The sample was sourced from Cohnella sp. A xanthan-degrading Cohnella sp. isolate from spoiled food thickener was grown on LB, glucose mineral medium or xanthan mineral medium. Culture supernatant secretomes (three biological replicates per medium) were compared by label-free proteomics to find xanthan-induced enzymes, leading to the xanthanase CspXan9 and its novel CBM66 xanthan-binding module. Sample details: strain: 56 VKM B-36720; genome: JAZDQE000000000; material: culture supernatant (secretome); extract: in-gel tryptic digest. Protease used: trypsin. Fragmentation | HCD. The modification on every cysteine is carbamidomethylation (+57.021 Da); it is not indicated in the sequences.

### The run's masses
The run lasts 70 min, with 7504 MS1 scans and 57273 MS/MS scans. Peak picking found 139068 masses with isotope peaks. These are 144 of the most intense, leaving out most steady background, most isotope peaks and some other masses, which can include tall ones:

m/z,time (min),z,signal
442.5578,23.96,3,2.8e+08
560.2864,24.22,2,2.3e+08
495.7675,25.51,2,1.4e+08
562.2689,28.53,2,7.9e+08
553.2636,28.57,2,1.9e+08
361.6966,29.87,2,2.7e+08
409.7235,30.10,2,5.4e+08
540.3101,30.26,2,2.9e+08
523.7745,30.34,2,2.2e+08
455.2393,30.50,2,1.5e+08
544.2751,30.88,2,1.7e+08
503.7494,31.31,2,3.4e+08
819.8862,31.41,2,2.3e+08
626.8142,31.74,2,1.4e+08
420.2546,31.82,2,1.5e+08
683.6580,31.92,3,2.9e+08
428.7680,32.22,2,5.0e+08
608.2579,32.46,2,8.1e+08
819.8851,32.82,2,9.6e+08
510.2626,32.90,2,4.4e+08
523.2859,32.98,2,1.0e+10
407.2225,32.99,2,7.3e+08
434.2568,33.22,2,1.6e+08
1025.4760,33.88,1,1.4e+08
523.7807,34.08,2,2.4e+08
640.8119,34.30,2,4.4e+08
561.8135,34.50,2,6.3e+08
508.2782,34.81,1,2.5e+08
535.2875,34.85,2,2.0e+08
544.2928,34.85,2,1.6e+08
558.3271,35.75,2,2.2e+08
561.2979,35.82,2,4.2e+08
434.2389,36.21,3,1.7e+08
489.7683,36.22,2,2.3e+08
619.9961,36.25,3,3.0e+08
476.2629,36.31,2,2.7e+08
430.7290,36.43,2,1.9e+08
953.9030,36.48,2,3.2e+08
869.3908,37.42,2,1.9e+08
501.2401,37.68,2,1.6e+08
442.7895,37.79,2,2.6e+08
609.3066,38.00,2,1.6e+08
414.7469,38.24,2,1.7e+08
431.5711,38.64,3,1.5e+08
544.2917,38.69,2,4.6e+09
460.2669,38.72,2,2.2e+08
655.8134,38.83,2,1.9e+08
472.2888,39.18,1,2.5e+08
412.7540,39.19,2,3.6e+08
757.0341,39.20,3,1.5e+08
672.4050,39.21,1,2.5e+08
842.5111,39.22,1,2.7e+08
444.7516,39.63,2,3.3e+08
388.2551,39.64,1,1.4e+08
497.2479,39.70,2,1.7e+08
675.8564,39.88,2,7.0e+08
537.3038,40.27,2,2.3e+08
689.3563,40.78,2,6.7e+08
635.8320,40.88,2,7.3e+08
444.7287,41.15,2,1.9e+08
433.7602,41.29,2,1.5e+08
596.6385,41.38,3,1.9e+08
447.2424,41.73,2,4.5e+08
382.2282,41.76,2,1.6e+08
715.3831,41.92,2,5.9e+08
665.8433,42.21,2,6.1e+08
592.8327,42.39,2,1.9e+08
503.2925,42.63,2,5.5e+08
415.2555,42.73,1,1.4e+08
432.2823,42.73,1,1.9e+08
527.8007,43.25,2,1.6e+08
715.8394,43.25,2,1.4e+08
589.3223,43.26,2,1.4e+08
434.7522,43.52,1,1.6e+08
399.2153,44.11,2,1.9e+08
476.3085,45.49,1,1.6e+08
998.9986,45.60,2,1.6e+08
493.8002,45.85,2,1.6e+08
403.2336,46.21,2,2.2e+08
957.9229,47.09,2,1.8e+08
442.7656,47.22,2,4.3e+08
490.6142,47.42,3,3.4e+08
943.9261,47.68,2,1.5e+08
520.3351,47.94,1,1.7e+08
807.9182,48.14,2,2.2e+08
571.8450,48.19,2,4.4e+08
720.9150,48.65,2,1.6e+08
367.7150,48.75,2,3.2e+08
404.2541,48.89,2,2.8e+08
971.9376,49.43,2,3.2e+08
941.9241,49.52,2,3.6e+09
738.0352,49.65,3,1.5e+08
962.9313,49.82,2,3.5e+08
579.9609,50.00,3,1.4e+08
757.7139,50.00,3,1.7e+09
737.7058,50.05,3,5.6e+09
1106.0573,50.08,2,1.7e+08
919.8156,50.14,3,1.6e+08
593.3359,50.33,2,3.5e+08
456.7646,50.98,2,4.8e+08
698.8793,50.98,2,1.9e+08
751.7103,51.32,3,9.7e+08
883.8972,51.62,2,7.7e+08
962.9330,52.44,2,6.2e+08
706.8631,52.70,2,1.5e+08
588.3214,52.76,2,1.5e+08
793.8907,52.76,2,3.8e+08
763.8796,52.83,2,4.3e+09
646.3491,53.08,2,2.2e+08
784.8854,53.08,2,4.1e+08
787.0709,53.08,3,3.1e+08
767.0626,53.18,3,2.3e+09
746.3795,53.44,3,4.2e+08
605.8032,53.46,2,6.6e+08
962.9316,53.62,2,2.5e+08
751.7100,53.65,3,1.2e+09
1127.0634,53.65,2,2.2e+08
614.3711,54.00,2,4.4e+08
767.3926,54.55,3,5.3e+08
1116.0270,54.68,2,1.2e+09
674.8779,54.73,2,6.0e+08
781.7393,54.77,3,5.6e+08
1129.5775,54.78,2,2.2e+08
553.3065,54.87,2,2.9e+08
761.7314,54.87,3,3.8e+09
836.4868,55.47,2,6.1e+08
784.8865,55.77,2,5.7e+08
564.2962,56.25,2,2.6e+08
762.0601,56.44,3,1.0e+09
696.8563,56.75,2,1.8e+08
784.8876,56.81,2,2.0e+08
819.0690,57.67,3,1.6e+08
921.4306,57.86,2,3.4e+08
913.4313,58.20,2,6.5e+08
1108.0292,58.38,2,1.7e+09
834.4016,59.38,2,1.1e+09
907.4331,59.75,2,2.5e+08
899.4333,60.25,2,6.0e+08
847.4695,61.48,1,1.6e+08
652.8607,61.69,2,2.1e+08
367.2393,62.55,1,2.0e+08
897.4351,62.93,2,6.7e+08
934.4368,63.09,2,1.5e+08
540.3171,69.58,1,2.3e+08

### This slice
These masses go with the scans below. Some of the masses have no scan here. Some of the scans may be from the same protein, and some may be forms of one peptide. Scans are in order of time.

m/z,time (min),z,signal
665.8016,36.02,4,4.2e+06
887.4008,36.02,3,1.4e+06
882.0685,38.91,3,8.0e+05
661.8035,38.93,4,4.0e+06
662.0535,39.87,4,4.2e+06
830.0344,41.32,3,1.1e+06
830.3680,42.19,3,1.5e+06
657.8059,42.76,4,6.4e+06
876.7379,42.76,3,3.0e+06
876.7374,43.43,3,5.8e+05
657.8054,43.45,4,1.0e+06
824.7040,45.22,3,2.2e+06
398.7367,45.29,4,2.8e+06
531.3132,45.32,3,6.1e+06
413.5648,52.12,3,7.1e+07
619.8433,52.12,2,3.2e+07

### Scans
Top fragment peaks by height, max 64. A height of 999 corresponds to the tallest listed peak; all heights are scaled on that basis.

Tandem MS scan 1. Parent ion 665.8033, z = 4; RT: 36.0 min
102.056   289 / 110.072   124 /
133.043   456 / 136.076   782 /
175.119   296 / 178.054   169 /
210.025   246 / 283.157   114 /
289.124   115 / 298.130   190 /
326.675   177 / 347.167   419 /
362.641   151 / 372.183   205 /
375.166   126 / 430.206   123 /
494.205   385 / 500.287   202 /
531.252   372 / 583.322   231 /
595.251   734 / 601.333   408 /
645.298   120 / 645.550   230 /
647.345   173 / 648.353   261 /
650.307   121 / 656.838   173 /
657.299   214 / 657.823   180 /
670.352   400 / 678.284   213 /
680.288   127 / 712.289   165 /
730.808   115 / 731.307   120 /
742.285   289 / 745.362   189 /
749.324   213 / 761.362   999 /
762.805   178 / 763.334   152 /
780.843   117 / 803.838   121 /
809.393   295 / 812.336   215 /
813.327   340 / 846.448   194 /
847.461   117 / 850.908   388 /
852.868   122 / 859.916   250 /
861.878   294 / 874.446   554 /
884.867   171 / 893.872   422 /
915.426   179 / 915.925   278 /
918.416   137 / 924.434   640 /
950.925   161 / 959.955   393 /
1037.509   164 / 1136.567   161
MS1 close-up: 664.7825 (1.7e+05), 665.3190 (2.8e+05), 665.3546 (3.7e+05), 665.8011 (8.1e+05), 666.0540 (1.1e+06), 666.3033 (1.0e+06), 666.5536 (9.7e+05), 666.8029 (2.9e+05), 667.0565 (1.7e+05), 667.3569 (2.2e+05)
Suggested sequence: RLETTCIYVTHDQTEAM(ox)TM(ox)GDR - confident
Fragment ions: immonium E 102.056 | immonium H 110.072 | immonium C(cam) 133.043 | immonium Y 136.076 | y1 175.119 | y5-H2O^2+ 289.124 | y5^2+ 298.130 | y3 347.167 | y6-H2O^2+ 362.641 | b6-H2O^2+ 372.183 | y4-CH4SO 430.206 | y4 494.205 | b4 500.287 | y5-CH4SO 531.252 | b5-H2O 583.322 | y5 595.251 | b5 601.333 | y6-CH4SO 678.284 | y12-CH4SO^2+ 680.288 | y12^2+ 712.289 | y13-CH4SO^2+ 730.808 | y13-CH4SO^2+ M+1 731.307 | y6 742.285 | b12^2+ 745.362 | y7-CH4SO 749.324 | b6 761.362 | y13^2+ 762.805 | y14-NH3^2+ 803.838 | b13^2+ 809.393 | y14^2+ 812.336 | y7 813.327 | a7 846.448 | b14-H2O^2+ 850.908 | b14^2+ 859.916 | y15-CH4SO^2+ 861.878 | b7 874.446 | y15-H2O^2+ 884.867 | y15^2+ 893.872 | b15-H2O^2+ 915.426 | b15-NH3^2+ 915.925 | b15^2+ 924.434 | b16^2+ 959.955 | b8 1037.509 | b9 1136.567

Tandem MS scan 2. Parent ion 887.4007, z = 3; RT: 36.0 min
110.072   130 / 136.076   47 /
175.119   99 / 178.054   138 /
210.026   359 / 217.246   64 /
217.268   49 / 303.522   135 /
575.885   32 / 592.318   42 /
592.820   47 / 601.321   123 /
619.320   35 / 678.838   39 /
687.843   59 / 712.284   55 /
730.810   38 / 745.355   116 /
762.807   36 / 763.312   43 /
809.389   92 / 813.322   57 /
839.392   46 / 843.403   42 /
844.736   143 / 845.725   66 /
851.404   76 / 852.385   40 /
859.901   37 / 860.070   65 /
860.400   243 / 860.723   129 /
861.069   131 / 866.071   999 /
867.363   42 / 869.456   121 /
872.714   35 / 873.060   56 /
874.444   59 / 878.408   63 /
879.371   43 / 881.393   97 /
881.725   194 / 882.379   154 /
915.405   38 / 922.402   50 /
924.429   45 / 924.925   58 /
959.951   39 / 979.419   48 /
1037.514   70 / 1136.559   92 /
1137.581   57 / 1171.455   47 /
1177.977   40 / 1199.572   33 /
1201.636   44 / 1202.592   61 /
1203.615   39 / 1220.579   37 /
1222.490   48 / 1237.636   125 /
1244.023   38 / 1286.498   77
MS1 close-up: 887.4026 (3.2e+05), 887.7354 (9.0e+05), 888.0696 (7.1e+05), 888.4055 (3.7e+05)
The same neutral mass as scan 1, in a different charge state and at about the same time. The peaks in common include that scan's b13^2+, b14^2+, b15^2+, b16^2+, y1, y7, y12^2+ and y13^2+.
Suggested sequence: RLETTCIYVTHDQTEAM(ox)TM(ox)GDR - confident
Fragment ions: immonium H 110.072 | immonium Y 136.076 | y1 175.119 | b5 601.321 | b10^2+ 619.320 | b11-H2O^2+ 678.838 | b11^2+ 687.843 | y12^2+ 712.284 | y13-CH4SO^2+ 730.810 | b12^2+ 745.355 | y13^2+ 762.807 | y13^2+ M+1 763.312 | b13^2+ 809.389 | y7 813.322 | b14-NH3^2+ 851.404 | b14^2+ 859.901 | b7 874.444 | precursor-H2O^3+ 881.393 | precursor-NH3^3+ 881.725 | b15^2+ 924.429 | b15^2+ M+1 924.925 | b16^2+ 959.951 | y9-CH4SO 979.419 | b8 1037.514 | b9 1136.559 | y10 1171.455 | b10-NH3 1220.579 | b10 1237.636 | y21-NH3^2+ 1244.023 | y11 1286.498

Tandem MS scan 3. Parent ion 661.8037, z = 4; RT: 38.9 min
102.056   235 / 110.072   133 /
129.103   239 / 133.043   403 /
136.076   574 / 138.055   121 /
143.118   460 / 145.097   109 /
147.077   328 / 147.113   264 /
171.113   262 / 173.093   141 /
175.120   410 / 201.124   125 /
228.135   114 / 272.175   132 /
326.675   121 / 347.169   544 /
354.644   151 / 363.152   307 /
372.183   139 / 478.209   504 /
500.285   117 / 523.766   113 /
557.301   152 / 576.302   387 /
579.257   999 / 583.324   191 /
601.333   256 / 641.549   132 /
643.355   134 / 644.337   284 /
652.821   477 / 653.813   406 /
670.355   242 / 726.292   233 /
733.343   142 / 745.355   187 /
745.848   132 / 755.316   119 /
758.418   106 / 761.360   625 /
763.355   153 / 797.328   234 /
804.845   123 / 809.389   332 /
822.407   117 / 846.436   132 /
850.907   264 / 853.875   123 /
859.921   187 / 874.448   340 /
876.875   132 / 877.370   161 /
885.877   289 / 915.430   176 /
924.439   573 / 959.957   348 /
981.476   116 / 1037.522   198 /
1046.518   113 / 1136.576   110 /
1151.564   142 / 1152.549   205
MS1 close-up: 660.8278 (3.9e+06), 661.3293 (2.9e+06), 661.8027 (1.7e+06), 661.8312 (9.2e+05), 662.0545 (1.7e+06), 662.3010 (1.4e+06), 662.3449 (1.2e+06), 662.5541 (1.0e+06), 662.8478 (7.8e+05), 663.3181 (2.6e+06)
Compared with scan 2, the neutral mass is about 15.99 Da lighter. The peaks in common include that scan's b8, b9, b12^2+, b13^2+, b14^2+, b15^2+, b16^2+ and y1. Moved by the same mass: that scan's y7 to 797.328.
Suggested sequence: RLETTCIYVTHDQTEAM(ox)TMGDR - confident
Fragment ions: immonium E 102.056 | immonium H 110.072 | immonium C(cam) 133.043 | immonium Y 136.076 | y1 175.120 | int(VT) 201.124 | y3 347.169 | y6-H2O^2+ 354.644 | b6-H2O^2+ 372.183 | y4 478.209 | b4 500.285 | y5 579.257 | b5-H2O 583.324 | b5 601.333 | y6 726.292 | b12^2+ 745.355 | b6 761.360 | y7 797.328 | b13^2+ 809.389 | b14-H2O^2+ 850.907 | y15-CH4SO^2+ 853.875 | b14^2+ 859.921 | b7 874.448 | y15-H2O^2+ 876.875 | y15-NH3^2+ 877.370 | y15^2+ 885.877 | b15-H2O^2+ 915.430 | b15^2+ 924.439 | b16^2+ 959.957 | b8 1037.522 | b9 1136.576

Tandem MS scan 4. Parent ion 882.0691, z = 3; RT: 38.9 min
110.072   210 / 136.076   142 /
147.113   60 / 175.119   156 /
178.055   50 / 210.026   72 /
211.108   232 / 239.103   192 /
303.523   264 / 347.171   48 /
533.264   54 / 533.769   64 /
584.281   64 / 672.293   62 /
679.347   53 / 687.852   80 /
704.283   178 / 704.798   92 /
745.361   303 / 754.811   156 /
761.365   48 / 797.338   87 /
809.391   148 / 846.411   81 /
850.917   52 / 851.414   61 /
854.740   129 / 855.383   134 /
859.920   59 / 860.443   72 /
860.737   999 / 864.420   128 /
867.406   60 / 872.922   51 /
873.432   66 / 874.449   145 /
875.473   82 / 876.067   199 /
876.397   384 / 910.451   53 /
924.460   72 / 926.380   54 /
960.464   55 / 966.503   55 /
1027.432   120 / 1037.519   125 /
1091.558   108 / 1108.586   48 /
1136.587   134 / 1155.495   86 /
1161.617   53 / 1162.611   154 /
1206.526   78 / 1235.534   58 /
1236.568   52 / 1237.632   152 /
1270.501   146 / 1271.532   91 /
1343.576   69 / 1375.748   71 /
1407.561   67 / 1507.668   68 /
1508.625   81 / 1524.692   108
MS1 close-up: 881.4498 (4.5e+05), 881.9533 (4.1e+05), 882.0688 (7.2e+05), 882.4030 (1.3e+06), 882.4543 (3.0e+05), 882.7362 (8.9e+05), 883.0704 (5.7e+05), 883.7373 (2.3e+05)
Same neutral mass as scan 3, in a different charge state and at about the same time. The peaks in common include scan 3's b8, b9, b12^2+, b13^2+, b14^2+, y1, y3 and y7.
Suggested sequence: RLETTCIYVTHDQTEAM(ox)TMGDR - possible; RLETTCIYVTHDQTEAMTM(ox)GDR - possible
The site of the modification is ambiguous.
Fragment ions, assuming the first: immonium H 110.072 | immonium Y 136.076 | y1 175.119 | y3 347.171 | y12-CH4SO^2+ 672.293 | b11-NH3^2+ 679.347 | b11^2+ 687.852 | y12^2+ 704.283 | b12^2+ 745.361 | y13^2+ 754.811 | b6 761.365 | y7 797.338 | b13^2+ 809.391 | b14-H2O^2+ 850.917 | b14-NH3^2+ 851.414 | b14^2+ 859.920 | precursor-CH4SO^3+ 860.737 | b7 874.449 | precursor-H2O^3+ 876.067 | precursor-NH3^3+ 876.397 | y8 926.380 | y9 1027.432 | b8 1037.519 | a9 1108.586 | b9 1136.587 | y10 1155.495 | b21^2+ 1235.534 | b10 1237.632 | y11 1270.501 | y12-CH4SO 1343.576 | y12 1407.561 | y13 1508.625

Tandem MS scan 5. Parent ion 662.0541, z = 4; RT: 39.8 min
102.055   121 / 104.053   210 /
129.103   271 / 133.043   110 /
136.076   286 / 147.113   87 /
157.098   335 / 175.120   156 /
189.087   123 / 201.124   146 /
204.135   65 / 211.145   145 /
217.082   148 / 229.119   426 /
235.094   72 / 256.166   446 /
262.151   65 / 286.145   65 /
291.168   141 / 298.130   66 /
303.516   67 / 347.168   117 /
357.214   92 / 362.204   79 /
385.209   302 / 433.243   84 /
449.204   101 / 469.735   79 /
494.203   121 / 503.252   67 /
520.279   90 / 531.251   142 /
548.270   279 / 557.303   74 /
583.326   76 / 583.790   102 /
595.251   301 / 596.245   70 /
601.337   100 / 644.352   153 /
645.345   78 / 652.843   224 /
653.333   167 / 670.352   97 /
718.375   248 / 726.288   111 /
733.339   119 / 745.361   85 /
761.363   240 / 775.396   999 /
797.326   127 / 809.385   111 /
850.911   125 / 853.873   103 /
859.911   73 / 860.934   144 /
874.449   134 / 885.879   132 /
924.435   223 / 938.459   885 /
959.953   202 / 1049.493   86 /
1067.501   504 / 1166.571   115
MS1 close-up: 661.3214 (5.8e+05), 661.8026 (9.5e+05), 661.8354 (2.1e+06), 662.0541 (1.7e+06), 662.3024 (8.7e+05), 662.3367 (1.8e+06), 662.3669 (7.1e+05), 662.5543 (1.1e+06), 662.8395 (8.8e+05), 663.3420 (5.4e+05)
Suggested sequence: RLETTCIYVTHDQTEAMTM(ox)GDR picked at isotope +1 - confident
Fragment ions: immonium E 102.055 | immonium M 104.053 | immonium C(cam) 133.043 | immonium Y 136.076 | y1 175.120 | y5^2+ 298.130 | y3 347.168 | y4 494.203 | y5-CH4SO 531.251 | b5-H2O 583.326 | y5 595.251 | b5 601.337 | y6 726.288 | b12^2+ 745.361 | b6 761.363 | y7 797.326 | b13^2+ 809.385 | b14-H2O^2+ 850.911 | y15-CH4SO^2+ 853.873 | b14^2+ 859.911 | b7 874.449 | y15^2+ 885.879 | b15^2+ 924.435 | b16^2+ 959.953

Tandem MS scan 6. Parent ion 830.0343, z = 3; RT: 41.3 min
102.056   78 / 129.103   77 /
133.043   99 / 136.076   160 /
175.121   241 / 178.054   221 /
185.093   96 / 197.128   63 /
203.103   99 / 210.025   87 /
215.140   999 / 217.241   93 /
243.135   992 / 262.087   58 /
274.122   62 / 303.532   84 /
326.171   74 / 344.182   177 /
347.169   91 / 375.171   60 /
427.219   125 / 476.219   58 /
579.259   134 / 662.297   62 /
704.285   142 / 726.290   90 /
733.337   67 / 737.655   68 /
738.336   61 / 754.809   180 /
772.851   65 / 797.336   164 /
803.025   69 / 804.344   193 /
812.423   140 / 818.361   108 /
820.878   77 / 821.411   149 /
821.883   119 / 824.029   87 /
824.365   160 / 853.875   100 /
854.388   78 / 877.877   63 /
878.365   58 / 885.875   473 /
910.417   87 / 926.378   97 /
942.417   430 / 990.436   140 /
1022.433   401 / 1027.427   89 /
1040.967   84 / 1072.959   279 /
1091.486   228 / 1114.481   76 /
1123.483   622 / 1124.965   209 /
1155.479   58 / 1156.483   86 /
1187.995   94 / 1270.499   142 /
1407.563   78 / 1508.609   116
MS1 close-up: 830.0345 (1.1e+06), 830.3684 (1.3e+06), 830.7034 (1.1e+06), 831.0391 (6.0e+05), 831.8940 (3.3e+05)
Relative to scan 3, this peptide measures about 156.10 Da lighter. Recurring here: scan 3's y1, y3, y5, y6, y7 and y15^2+. Moved by the same mass: scan 3's b4 to 344.182 (b3 here).
Suggested sequence: LETTCIYVTHDQTEAM(ox)TMGDR - probable
Fragment ions: immonium E 102.056 | immonium C(cam) 133.043 | immonium Y 136.076 | y1 175.121 | int(TT-H2O) 185.093 | int(TT) 203.103 | a2 215.140 | b2 243.135 | int(TC) 262.087 | int(CI) 274.122 | b3-H2O 326.171 | b3 344.182 | y3 347.169 | int(TCI) 375.171 | b4-H2O 427.219 | int(TTCI) 476.219 | y5 579.259 | y6-CH4SO 662.297 | y12^2+ 704.285 | y6 726.290 | y13^2+ 754.809 | b13-H2O^2+ 772.851 | y7 797.336 | y14^2+ 804.344 | precursor-H2O^3+ 824.029 | precursor-NH3^3+ 824.365 | y15-CH4SO^2+ 853.875 | y15^2+ 885.875 | y16-CH4SO^2+ 910.417 | y8 926.378 | y16^2+ 942.417 | y17-CH4SO^2+ 990.436 | y17^2+ 1022.433 | y9 1027.427 | y18^2+ 1072.959 | y10-CH4SO 1091.486 | y19-H2O^2+ 1114.481 | y19^2+ 1123.483 | y10 1155.479 | y20^2+ 1187.995 | y11 1270.499 | y12 1407.563 | y13 1508.609

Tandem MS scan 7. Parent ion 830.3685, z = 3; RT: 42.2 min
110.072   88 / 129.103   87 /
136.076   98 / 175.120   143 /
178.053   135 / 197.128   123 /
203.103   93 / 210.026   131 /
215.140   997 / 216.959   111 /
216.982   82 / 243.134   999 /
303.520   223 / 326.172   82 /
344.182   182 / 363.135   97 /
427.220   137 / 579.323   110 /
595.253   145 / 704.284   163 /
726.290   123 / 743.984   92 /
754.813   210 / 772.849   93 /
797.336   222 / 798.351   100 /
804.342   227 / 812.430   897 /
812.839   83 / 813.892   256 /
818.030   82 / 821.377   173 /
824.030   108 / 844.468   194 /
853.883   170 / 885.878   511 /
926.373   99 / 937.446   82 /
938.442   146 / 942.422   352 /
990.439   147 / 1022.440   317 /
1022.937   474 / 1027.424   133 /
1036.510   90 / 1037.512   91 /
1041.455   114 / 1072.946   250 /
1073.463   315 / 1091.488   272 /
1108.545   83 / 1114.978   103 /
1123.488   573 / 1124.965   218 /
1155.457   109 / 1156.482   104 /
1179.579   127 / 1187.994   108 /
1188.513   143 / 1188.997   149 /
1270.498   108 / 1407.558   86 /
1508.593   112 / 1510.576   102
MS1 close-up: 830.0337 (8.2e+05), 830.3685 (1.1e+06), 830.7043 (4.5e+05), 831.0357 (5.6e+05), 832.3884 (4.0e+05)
Suggested sequence: LETTCIYVTHDQTEAMTM(ox)GDR picked at isotope +1 - confident
Fragment ions: immonium H 110.072 | immonium Y 136.076 | y1 175.120 | int(TT) 203.103 | a2 215.140 | b2 243.134 | b3-H2O 326.172 | b3 344.182 | int(TTC) 363.135 | b4-H2O 427.220 | y5 595.253 | y12^2+ 704.284 | y6 726.290 | y13^2+ 754.813 | b13-H2O^2+ 772.849 | y7 797.336 | y14^2+ 804.342 | precursor-H2O^3+ 824.030 | y15-CH4SO^2+ 853.883 | y15^2+ 885.878 | y8 926.373 | y16^2+ 942.422 | y17-CH4SO^2+ 990.439 | y17^2+ 1022.440 | y17^2+ M+1 1022.937 | y9 1027.424 | y18^2+ 1072.946 | y10-CH4SO 1091.488 | y19-NH3^2+ 1114.978 | y19^2+ 1123.488 | y10 1155.457 | y20^2+ 1187.994 | y11 1270.498 | y12 1407.558 | y13 1508.593

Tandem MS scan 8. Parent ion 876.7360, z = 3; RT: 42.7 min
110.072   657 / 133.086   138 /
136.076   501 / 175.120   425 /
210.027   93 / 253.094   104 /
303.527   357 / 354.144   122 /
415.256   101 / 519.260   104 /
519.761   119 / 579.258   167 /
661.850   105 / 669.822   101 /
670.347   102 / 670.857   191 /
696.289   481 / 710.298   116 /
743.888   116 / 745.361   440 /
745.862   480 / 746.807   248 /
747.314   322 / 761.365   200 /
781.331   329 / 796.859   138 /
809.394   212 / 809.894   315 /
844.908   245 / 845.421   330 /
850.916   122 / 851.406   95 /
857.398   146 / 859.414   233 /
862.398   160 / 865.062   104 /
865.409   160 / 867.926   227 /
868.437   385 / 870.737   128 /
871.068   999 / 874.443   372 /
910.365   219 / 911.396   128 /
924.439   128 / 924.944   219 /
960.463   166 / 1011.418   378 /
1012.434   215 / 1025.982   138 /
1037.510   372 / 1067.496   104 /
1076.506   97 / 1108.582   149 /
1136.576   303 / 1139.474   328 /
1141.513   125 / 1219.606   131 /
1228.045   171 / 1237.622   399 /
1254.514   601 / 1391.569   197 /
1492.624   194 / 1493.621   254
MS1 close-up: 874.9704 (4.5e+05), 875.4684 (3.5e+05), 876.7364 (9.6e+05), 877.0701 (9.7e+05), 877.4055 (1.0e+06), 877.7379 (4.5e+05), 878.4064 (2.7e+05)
Relative to scan 3, the neutral mass is about 16.00 Da lighter. Shared peaks include that scan's b7, b8, b9, b12^2+, b13^2+, b15^2+, y1 and y5. Shifted by that mass: that scan's y6 to 710.298, y7 to 781.331.
Suggested sequence: RLETTCIYVTHDQTEAMTMGDR - confident
Fragment ions: immonium H 110.072 | immonium Y 136.076 | y1 175.120 | int(HD) 253.094 | int(THD) 354.144 | b8^2+ 519.260 | b8^2+ M+1 519.761 | y5 579.258 | y12^2+ 696.289 | y6 710.298 | b12^2+ 745.361 | b12^2+ M+1 745.862 | y13^2+ 746.807 | y13^2+ M+1 747.314 | b6 761.365 | y7 781.331 | b13^2+ 809.394 | b13^2+ M+1 809.894 | b14-H2O^2+ 850.916 | b14-NH3^2+ 851.406 | precursor-H2O^3+ 870.737 | precursor-NH3^3+ 871.068 | b7 874.443 | y8 910.365 | b15^2+ 924.439 | b15^2+ M+1 924.944 | y9 1011.418 | b8 1037.510 | b18-NH3^2+ 1067.496 | a9 1108.582 | b9 1136.576 | y10 1139.474 | b19^2+ 1141.513 | b10-H2O 1219.606 | y21-NH3^2+ 1228.045 | b10 1237.622 | y11 1254.514 | y12 1391.569 | y13 1492.624 | y13 M+1 1493.621

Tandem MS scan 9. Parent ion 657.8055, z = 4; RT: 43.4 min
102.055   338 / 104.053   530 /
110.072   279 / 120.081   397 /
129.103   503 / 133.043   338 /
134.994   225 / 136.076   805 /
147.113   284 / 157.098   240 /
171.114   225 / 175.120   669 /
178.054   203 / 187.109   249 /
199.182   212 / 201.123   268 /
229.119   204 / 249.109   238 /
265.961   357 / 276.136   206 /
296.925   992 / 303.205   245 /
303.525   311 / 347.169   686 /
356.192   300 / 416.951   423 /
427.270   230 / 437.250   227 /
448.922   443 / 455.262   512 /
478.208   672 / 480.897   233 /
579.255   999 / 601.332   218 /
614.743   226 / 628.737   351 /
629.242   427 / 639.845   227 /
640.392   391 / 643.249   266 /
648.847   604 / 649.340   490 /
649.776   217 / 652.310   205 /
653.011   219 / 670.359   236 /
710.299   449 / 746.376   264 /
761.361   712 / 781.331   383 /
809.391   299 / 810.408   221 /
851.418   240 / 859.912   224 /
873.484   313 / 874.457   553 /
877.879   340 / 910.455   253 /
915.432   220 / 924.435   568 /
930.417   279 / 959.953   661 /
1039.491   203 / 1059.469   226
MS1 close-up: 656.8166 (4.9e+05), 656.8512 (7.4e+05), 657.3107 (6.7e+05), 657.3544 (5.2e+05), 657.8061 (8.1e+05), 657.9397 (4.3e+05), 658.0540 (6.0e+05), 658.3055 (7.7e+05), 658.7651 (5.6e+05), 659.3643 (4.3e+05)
The same neutral mass as scan 8, in a different charge state. Shared peaks include scan 8's b6, b7, b13^2+, b15^2+, y1, y5, y6 and y7.
Suggested sequence: RLETTCIYVTHDQTEAMTMGDR - confident
Fragment ions: immonium E 102.055 | immonium M 104.053 | immonium H 110.072 | immonium C(cam) 133.043 | immonium Y 136.076 | y1 175.120 | y3 347.169 | y4 478.208 | y5 579.255 | b5 601.332 | y6 710.299 | b6 761.361 | y7 781.331 | b13^2+ 809.391 | b14^2+ 859.912 | b7 874.457 | y15^2+ 877.879 | b15-H2O^2+ 915.432 | b15^2+ 924.435 | b16^2+ 959.953

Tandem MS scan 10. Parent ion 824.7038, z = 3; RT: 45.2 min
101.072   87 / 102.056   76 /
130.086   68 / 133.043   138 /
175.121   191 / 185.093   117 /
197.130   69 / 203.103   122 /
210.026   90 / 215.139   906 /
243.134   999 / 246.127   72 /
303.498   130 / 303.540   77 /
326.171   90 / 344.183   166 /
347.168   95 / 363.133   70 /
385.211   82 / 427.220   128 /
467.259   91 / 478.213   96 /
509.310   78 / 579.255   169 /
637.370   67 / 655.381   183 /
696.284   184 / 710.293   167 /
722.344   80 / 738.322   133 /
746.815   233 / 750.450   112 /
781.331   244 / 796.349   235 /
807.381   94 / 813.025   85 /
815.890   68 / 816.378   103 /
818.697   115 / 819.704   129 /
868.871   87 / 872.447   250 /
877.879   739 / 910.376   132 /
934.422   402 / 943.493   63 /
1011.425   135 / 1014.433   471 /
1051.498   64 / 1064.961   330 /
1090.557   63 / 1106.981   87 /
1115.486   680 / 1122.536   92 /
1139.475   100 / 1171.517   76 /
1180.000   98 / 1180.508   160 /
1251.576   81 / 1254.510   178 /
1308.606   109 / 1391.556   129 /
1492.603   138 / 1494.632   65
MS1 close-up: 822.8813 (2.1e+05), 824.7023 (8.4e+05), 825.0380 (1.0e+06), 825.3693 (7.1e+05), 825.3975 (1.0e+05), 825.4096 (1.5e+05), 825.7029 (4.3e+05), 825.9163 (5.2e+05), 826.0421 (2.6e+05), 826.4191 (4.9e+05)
Relative to scan 6, this peptide measures about 15.99 Da lighter. Recurring here: scan 6's b2, b3, y1, y3 and y5. Shifted by that mass: that scan's y6 to 710.293, y7 to 781.331, y8 to 910.376, y9 to 1011.425, y10 to 1139.475.
Suggested sequence: LETTCIYVTHDQTEAMTMGDR - confident
Fragment ions: immonium Q 101.072 | immonium E 102.056 | immonium C(cam) 133.043 | y1 175.121 | int(TT-H2O) 185.093 | int(TT) 203.103 | a2 215.139 | b2 243.134 | b3-H2O 326.171 | b3 344.183 | y3 347.168 | int(TTC) 363.133 | b4-H2O 427.220 | y4 478.213 | y5 579.255 | y12^2+ 696.284 | y6 710.293 | b12-H2O^2+ 722.344 | y13^2+ 746.815 | y7 781.331 | y14^2+ 796.349 | precursor-H2O^3+ 818.697 | y15-H2O^2+ 868.871 | y15^2+ 877.879 | y8 910.376 | y16^2+ 934.422 | y9 1011.425 | y17^2+ 1014.433 | y18^2+ 1064.961 | y19-NH3^2+ 1106.981 | y19^2+ 1115.486 | y10 1139.475 | y20^2+ 1180.000 | y20^2+ M+1 1180.508 | y11 1254.510 | y12 1391.556 | y13 1492.603

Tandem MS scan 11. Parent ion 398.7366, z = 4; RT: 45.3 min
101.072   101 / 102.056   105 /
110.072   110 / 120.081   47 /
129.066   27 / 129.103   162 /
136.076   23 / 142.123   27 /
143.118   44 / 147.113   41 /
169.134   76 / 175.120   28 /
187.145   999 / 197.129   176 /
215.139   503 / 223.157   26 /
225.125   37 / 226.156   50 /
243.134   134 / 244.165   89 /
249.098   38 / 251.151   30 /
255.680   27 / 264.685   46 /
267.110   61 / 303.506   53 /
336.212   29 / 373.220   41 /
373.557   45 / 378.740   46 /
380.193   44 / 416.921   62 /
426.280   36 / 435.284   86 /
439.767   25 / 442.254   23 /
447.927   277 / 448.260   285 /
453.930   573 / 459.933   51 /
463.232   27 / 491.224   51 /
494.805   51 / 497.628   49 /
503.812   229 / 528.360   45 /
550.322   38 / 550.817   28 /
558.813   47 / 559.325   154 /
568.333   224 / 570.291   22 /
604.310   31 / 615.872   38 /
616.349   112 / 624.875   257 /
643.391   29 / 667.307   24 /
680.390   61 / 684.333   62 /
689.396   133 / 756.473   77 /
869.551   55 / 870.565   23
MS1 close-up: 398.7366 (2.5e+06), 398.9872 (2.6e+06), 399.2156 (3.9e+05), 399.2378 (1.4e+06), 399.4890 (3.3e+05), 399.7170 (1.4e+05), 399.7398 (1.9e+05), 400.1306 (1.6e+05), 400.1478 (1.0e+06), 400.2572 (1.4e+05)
Suggested sequence: TLEIEHLLDRKPK - confident
Fragment ions: immonium E 102.056 | immonium H 110.072 | y1-H2O 129.103 | y1 147.113 | a2 187.145 | b2-H2O 197.129 | b2 215.139 | int(HL-CO) 223.157 | int(LE-H2O) 225.125 | y2-H2O 226.156 | int(LE) 243.134 | y2 244.165 | int(EH-H2O) 249.098 | int(HL) 251.151 | y4^2+ 264.685 | int(EH) 267.110 | y8^3+ 336.212 | y6^2+ 378.740 | int(IEH) 380.193 | y10^3+ 416.921 | y7-H2O^2+ 426.280 | y7^2+ 435.284 | y11^3+ 459.933 | y8-H2O^2+ 494.805 | y12^3+ 497.628 | y8^2+ 503.812 | y4 528.360 | y9-H2O^2+ 559.325 | y9^2+ 568.333 | y10-H2O^2+ 615.872 | y10^2+ 624.875 | y5 643.391 | y11-H2O^2+ 680.390 | y11^2+ 689.396 | y6 756.473 | y7 869.551

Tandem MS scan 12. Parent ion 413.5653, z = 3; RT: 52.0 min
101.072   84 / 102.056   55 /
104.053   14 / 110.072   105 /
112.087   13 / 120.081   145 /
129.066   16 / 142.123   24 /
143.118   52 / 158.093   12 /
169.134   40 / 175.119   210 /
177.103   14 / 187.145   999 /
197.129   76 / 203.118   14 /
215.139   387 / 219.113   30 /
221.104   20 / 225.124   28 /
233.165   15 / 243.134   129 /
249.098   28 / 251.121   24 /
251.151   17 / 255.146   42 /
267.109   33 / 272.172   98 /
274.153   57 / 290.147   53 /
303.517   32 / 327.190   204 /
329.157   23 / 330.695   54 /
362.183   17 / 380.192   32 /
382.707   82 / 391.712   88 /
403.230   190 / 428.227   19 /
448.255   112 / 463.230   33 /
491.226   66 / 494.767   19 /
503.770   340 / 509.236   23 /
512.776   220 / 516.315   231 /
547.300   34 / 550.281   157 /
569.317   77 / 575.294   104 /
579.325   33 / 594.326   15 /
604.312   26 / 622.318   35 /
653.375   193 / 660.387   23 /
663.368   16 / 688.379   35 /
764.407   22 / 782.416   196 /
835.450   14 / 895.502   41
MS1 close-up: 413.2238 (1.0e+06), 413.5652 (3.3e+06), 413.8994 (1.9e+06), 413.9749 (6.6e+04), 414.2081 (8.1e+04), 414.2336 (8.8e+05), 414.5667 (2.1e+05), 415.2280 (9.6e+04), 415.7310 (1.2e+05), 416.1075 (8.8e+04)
Relative to scan 11, the neutral mass is about 353.24 Da lighter. The peaks in common include scan 11's b2. Shifted by that mass, divided by the ion's charge: that scan's y4 to 175.119 (y1 here), y5 to 290.147 (y2 here), y6 to 403.230 (y3 here), y7 to 516.315 (y4 here), y8^2+ to 327.190 (y5^2+ here).
Suggested sequence: TLEIEHLLDR - confident
Fragment ions: immonium E 102.056 | immonium H 110.072 | immonium R-NH3 112.087 | y1-NH3 158.093 | y1 175.119 | a2 187.145 | b2-H2O 197.129 | b2 215.139 | int(LE-H2O) 225.124 | int(LE) 243.134 | int(EH-H2O) 249.098 | int(HL) 251.151 | int(EH) 267.109 | y2 290.147 | y5^2+ 327.190 | int(IEH-H2O) 362.183 | int(IEH) 380.192 | y6-H2O^2+ 382.707 | y6^2+ 391.712 | y3 403.230 | y7^2+ 448.255 | y8-H2O^2+ 503.770 | int(EIEH) 509.236 | y8^2+ 512.776 | y4 516.315 | y9^2+ 569.317 | y5 653.375 | y6-H2O 764.407 | y6 782.416 | y7 895.502

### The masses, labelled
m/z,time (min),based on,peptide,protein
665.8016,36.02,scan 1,RLETTCIYVTHDQTEAM(ox)TM(ox)GDR,ugpC
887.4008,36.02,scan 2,RLETTCIYVTHDQTEAM(ox)TM(ox)GDR,ugpC
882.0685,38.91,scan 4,RLETTCIYVTHDQTEAM(ox)TMGDR (site uncertain),ugpC
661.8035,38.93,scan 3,RLETTCIYVTHDQTEAM(ox)TMGDR,ugpC
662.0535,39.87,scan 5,RLETTCIYVTHDQTEAMTM(ox)GDR picked at isotope +1,ugpC
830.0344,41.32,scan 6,LETTCIYVTHDQTEAM(ox)TMGDR,ugpC
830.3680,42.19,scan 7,LETTCIYVTHDQTEAMTM(ox)GDR picked at isotope +1,ugpC
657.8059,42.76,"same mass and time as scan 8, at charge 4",RLETTCIYVTHDQTEAMTMGDR,ugpC
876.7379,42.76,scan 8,RLETTCIYVTHDQTEAMTMGDR,ugpC
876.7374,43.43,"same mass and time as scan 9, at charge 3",RLETTCIYVTHDQTEAMTMGDR,ugpC
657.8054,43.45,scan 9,RLETTCIYVTHDQTEAMTMGDR,ugpC
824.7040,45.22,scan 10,LETTCIYVTHDQTEAMTMGDR,ugpC
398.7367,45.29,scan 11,TLEIEHLLDRKPK,ugpC
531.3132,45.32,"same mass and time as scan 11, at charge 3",TLEIEHLLDRKPK,ugpC
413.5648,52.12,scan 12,TLEIEHLLDR,ugpC
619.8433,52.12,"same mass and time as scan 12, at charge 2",TLEIEHLLDR,ugpC

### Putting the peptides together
- Scans 1, 2, 3, 4, 5, 6, 7, 8, 9, 10, 11 and 12: 4 peptides of Sn-glycerol-3-phosphate ABC transporter ATP-binding protein UgpC (ugpC, A0ABT6TPR2, Cohnella hashimotonis). These scans cover residues 122-134 and 184-205 of its 373 residues.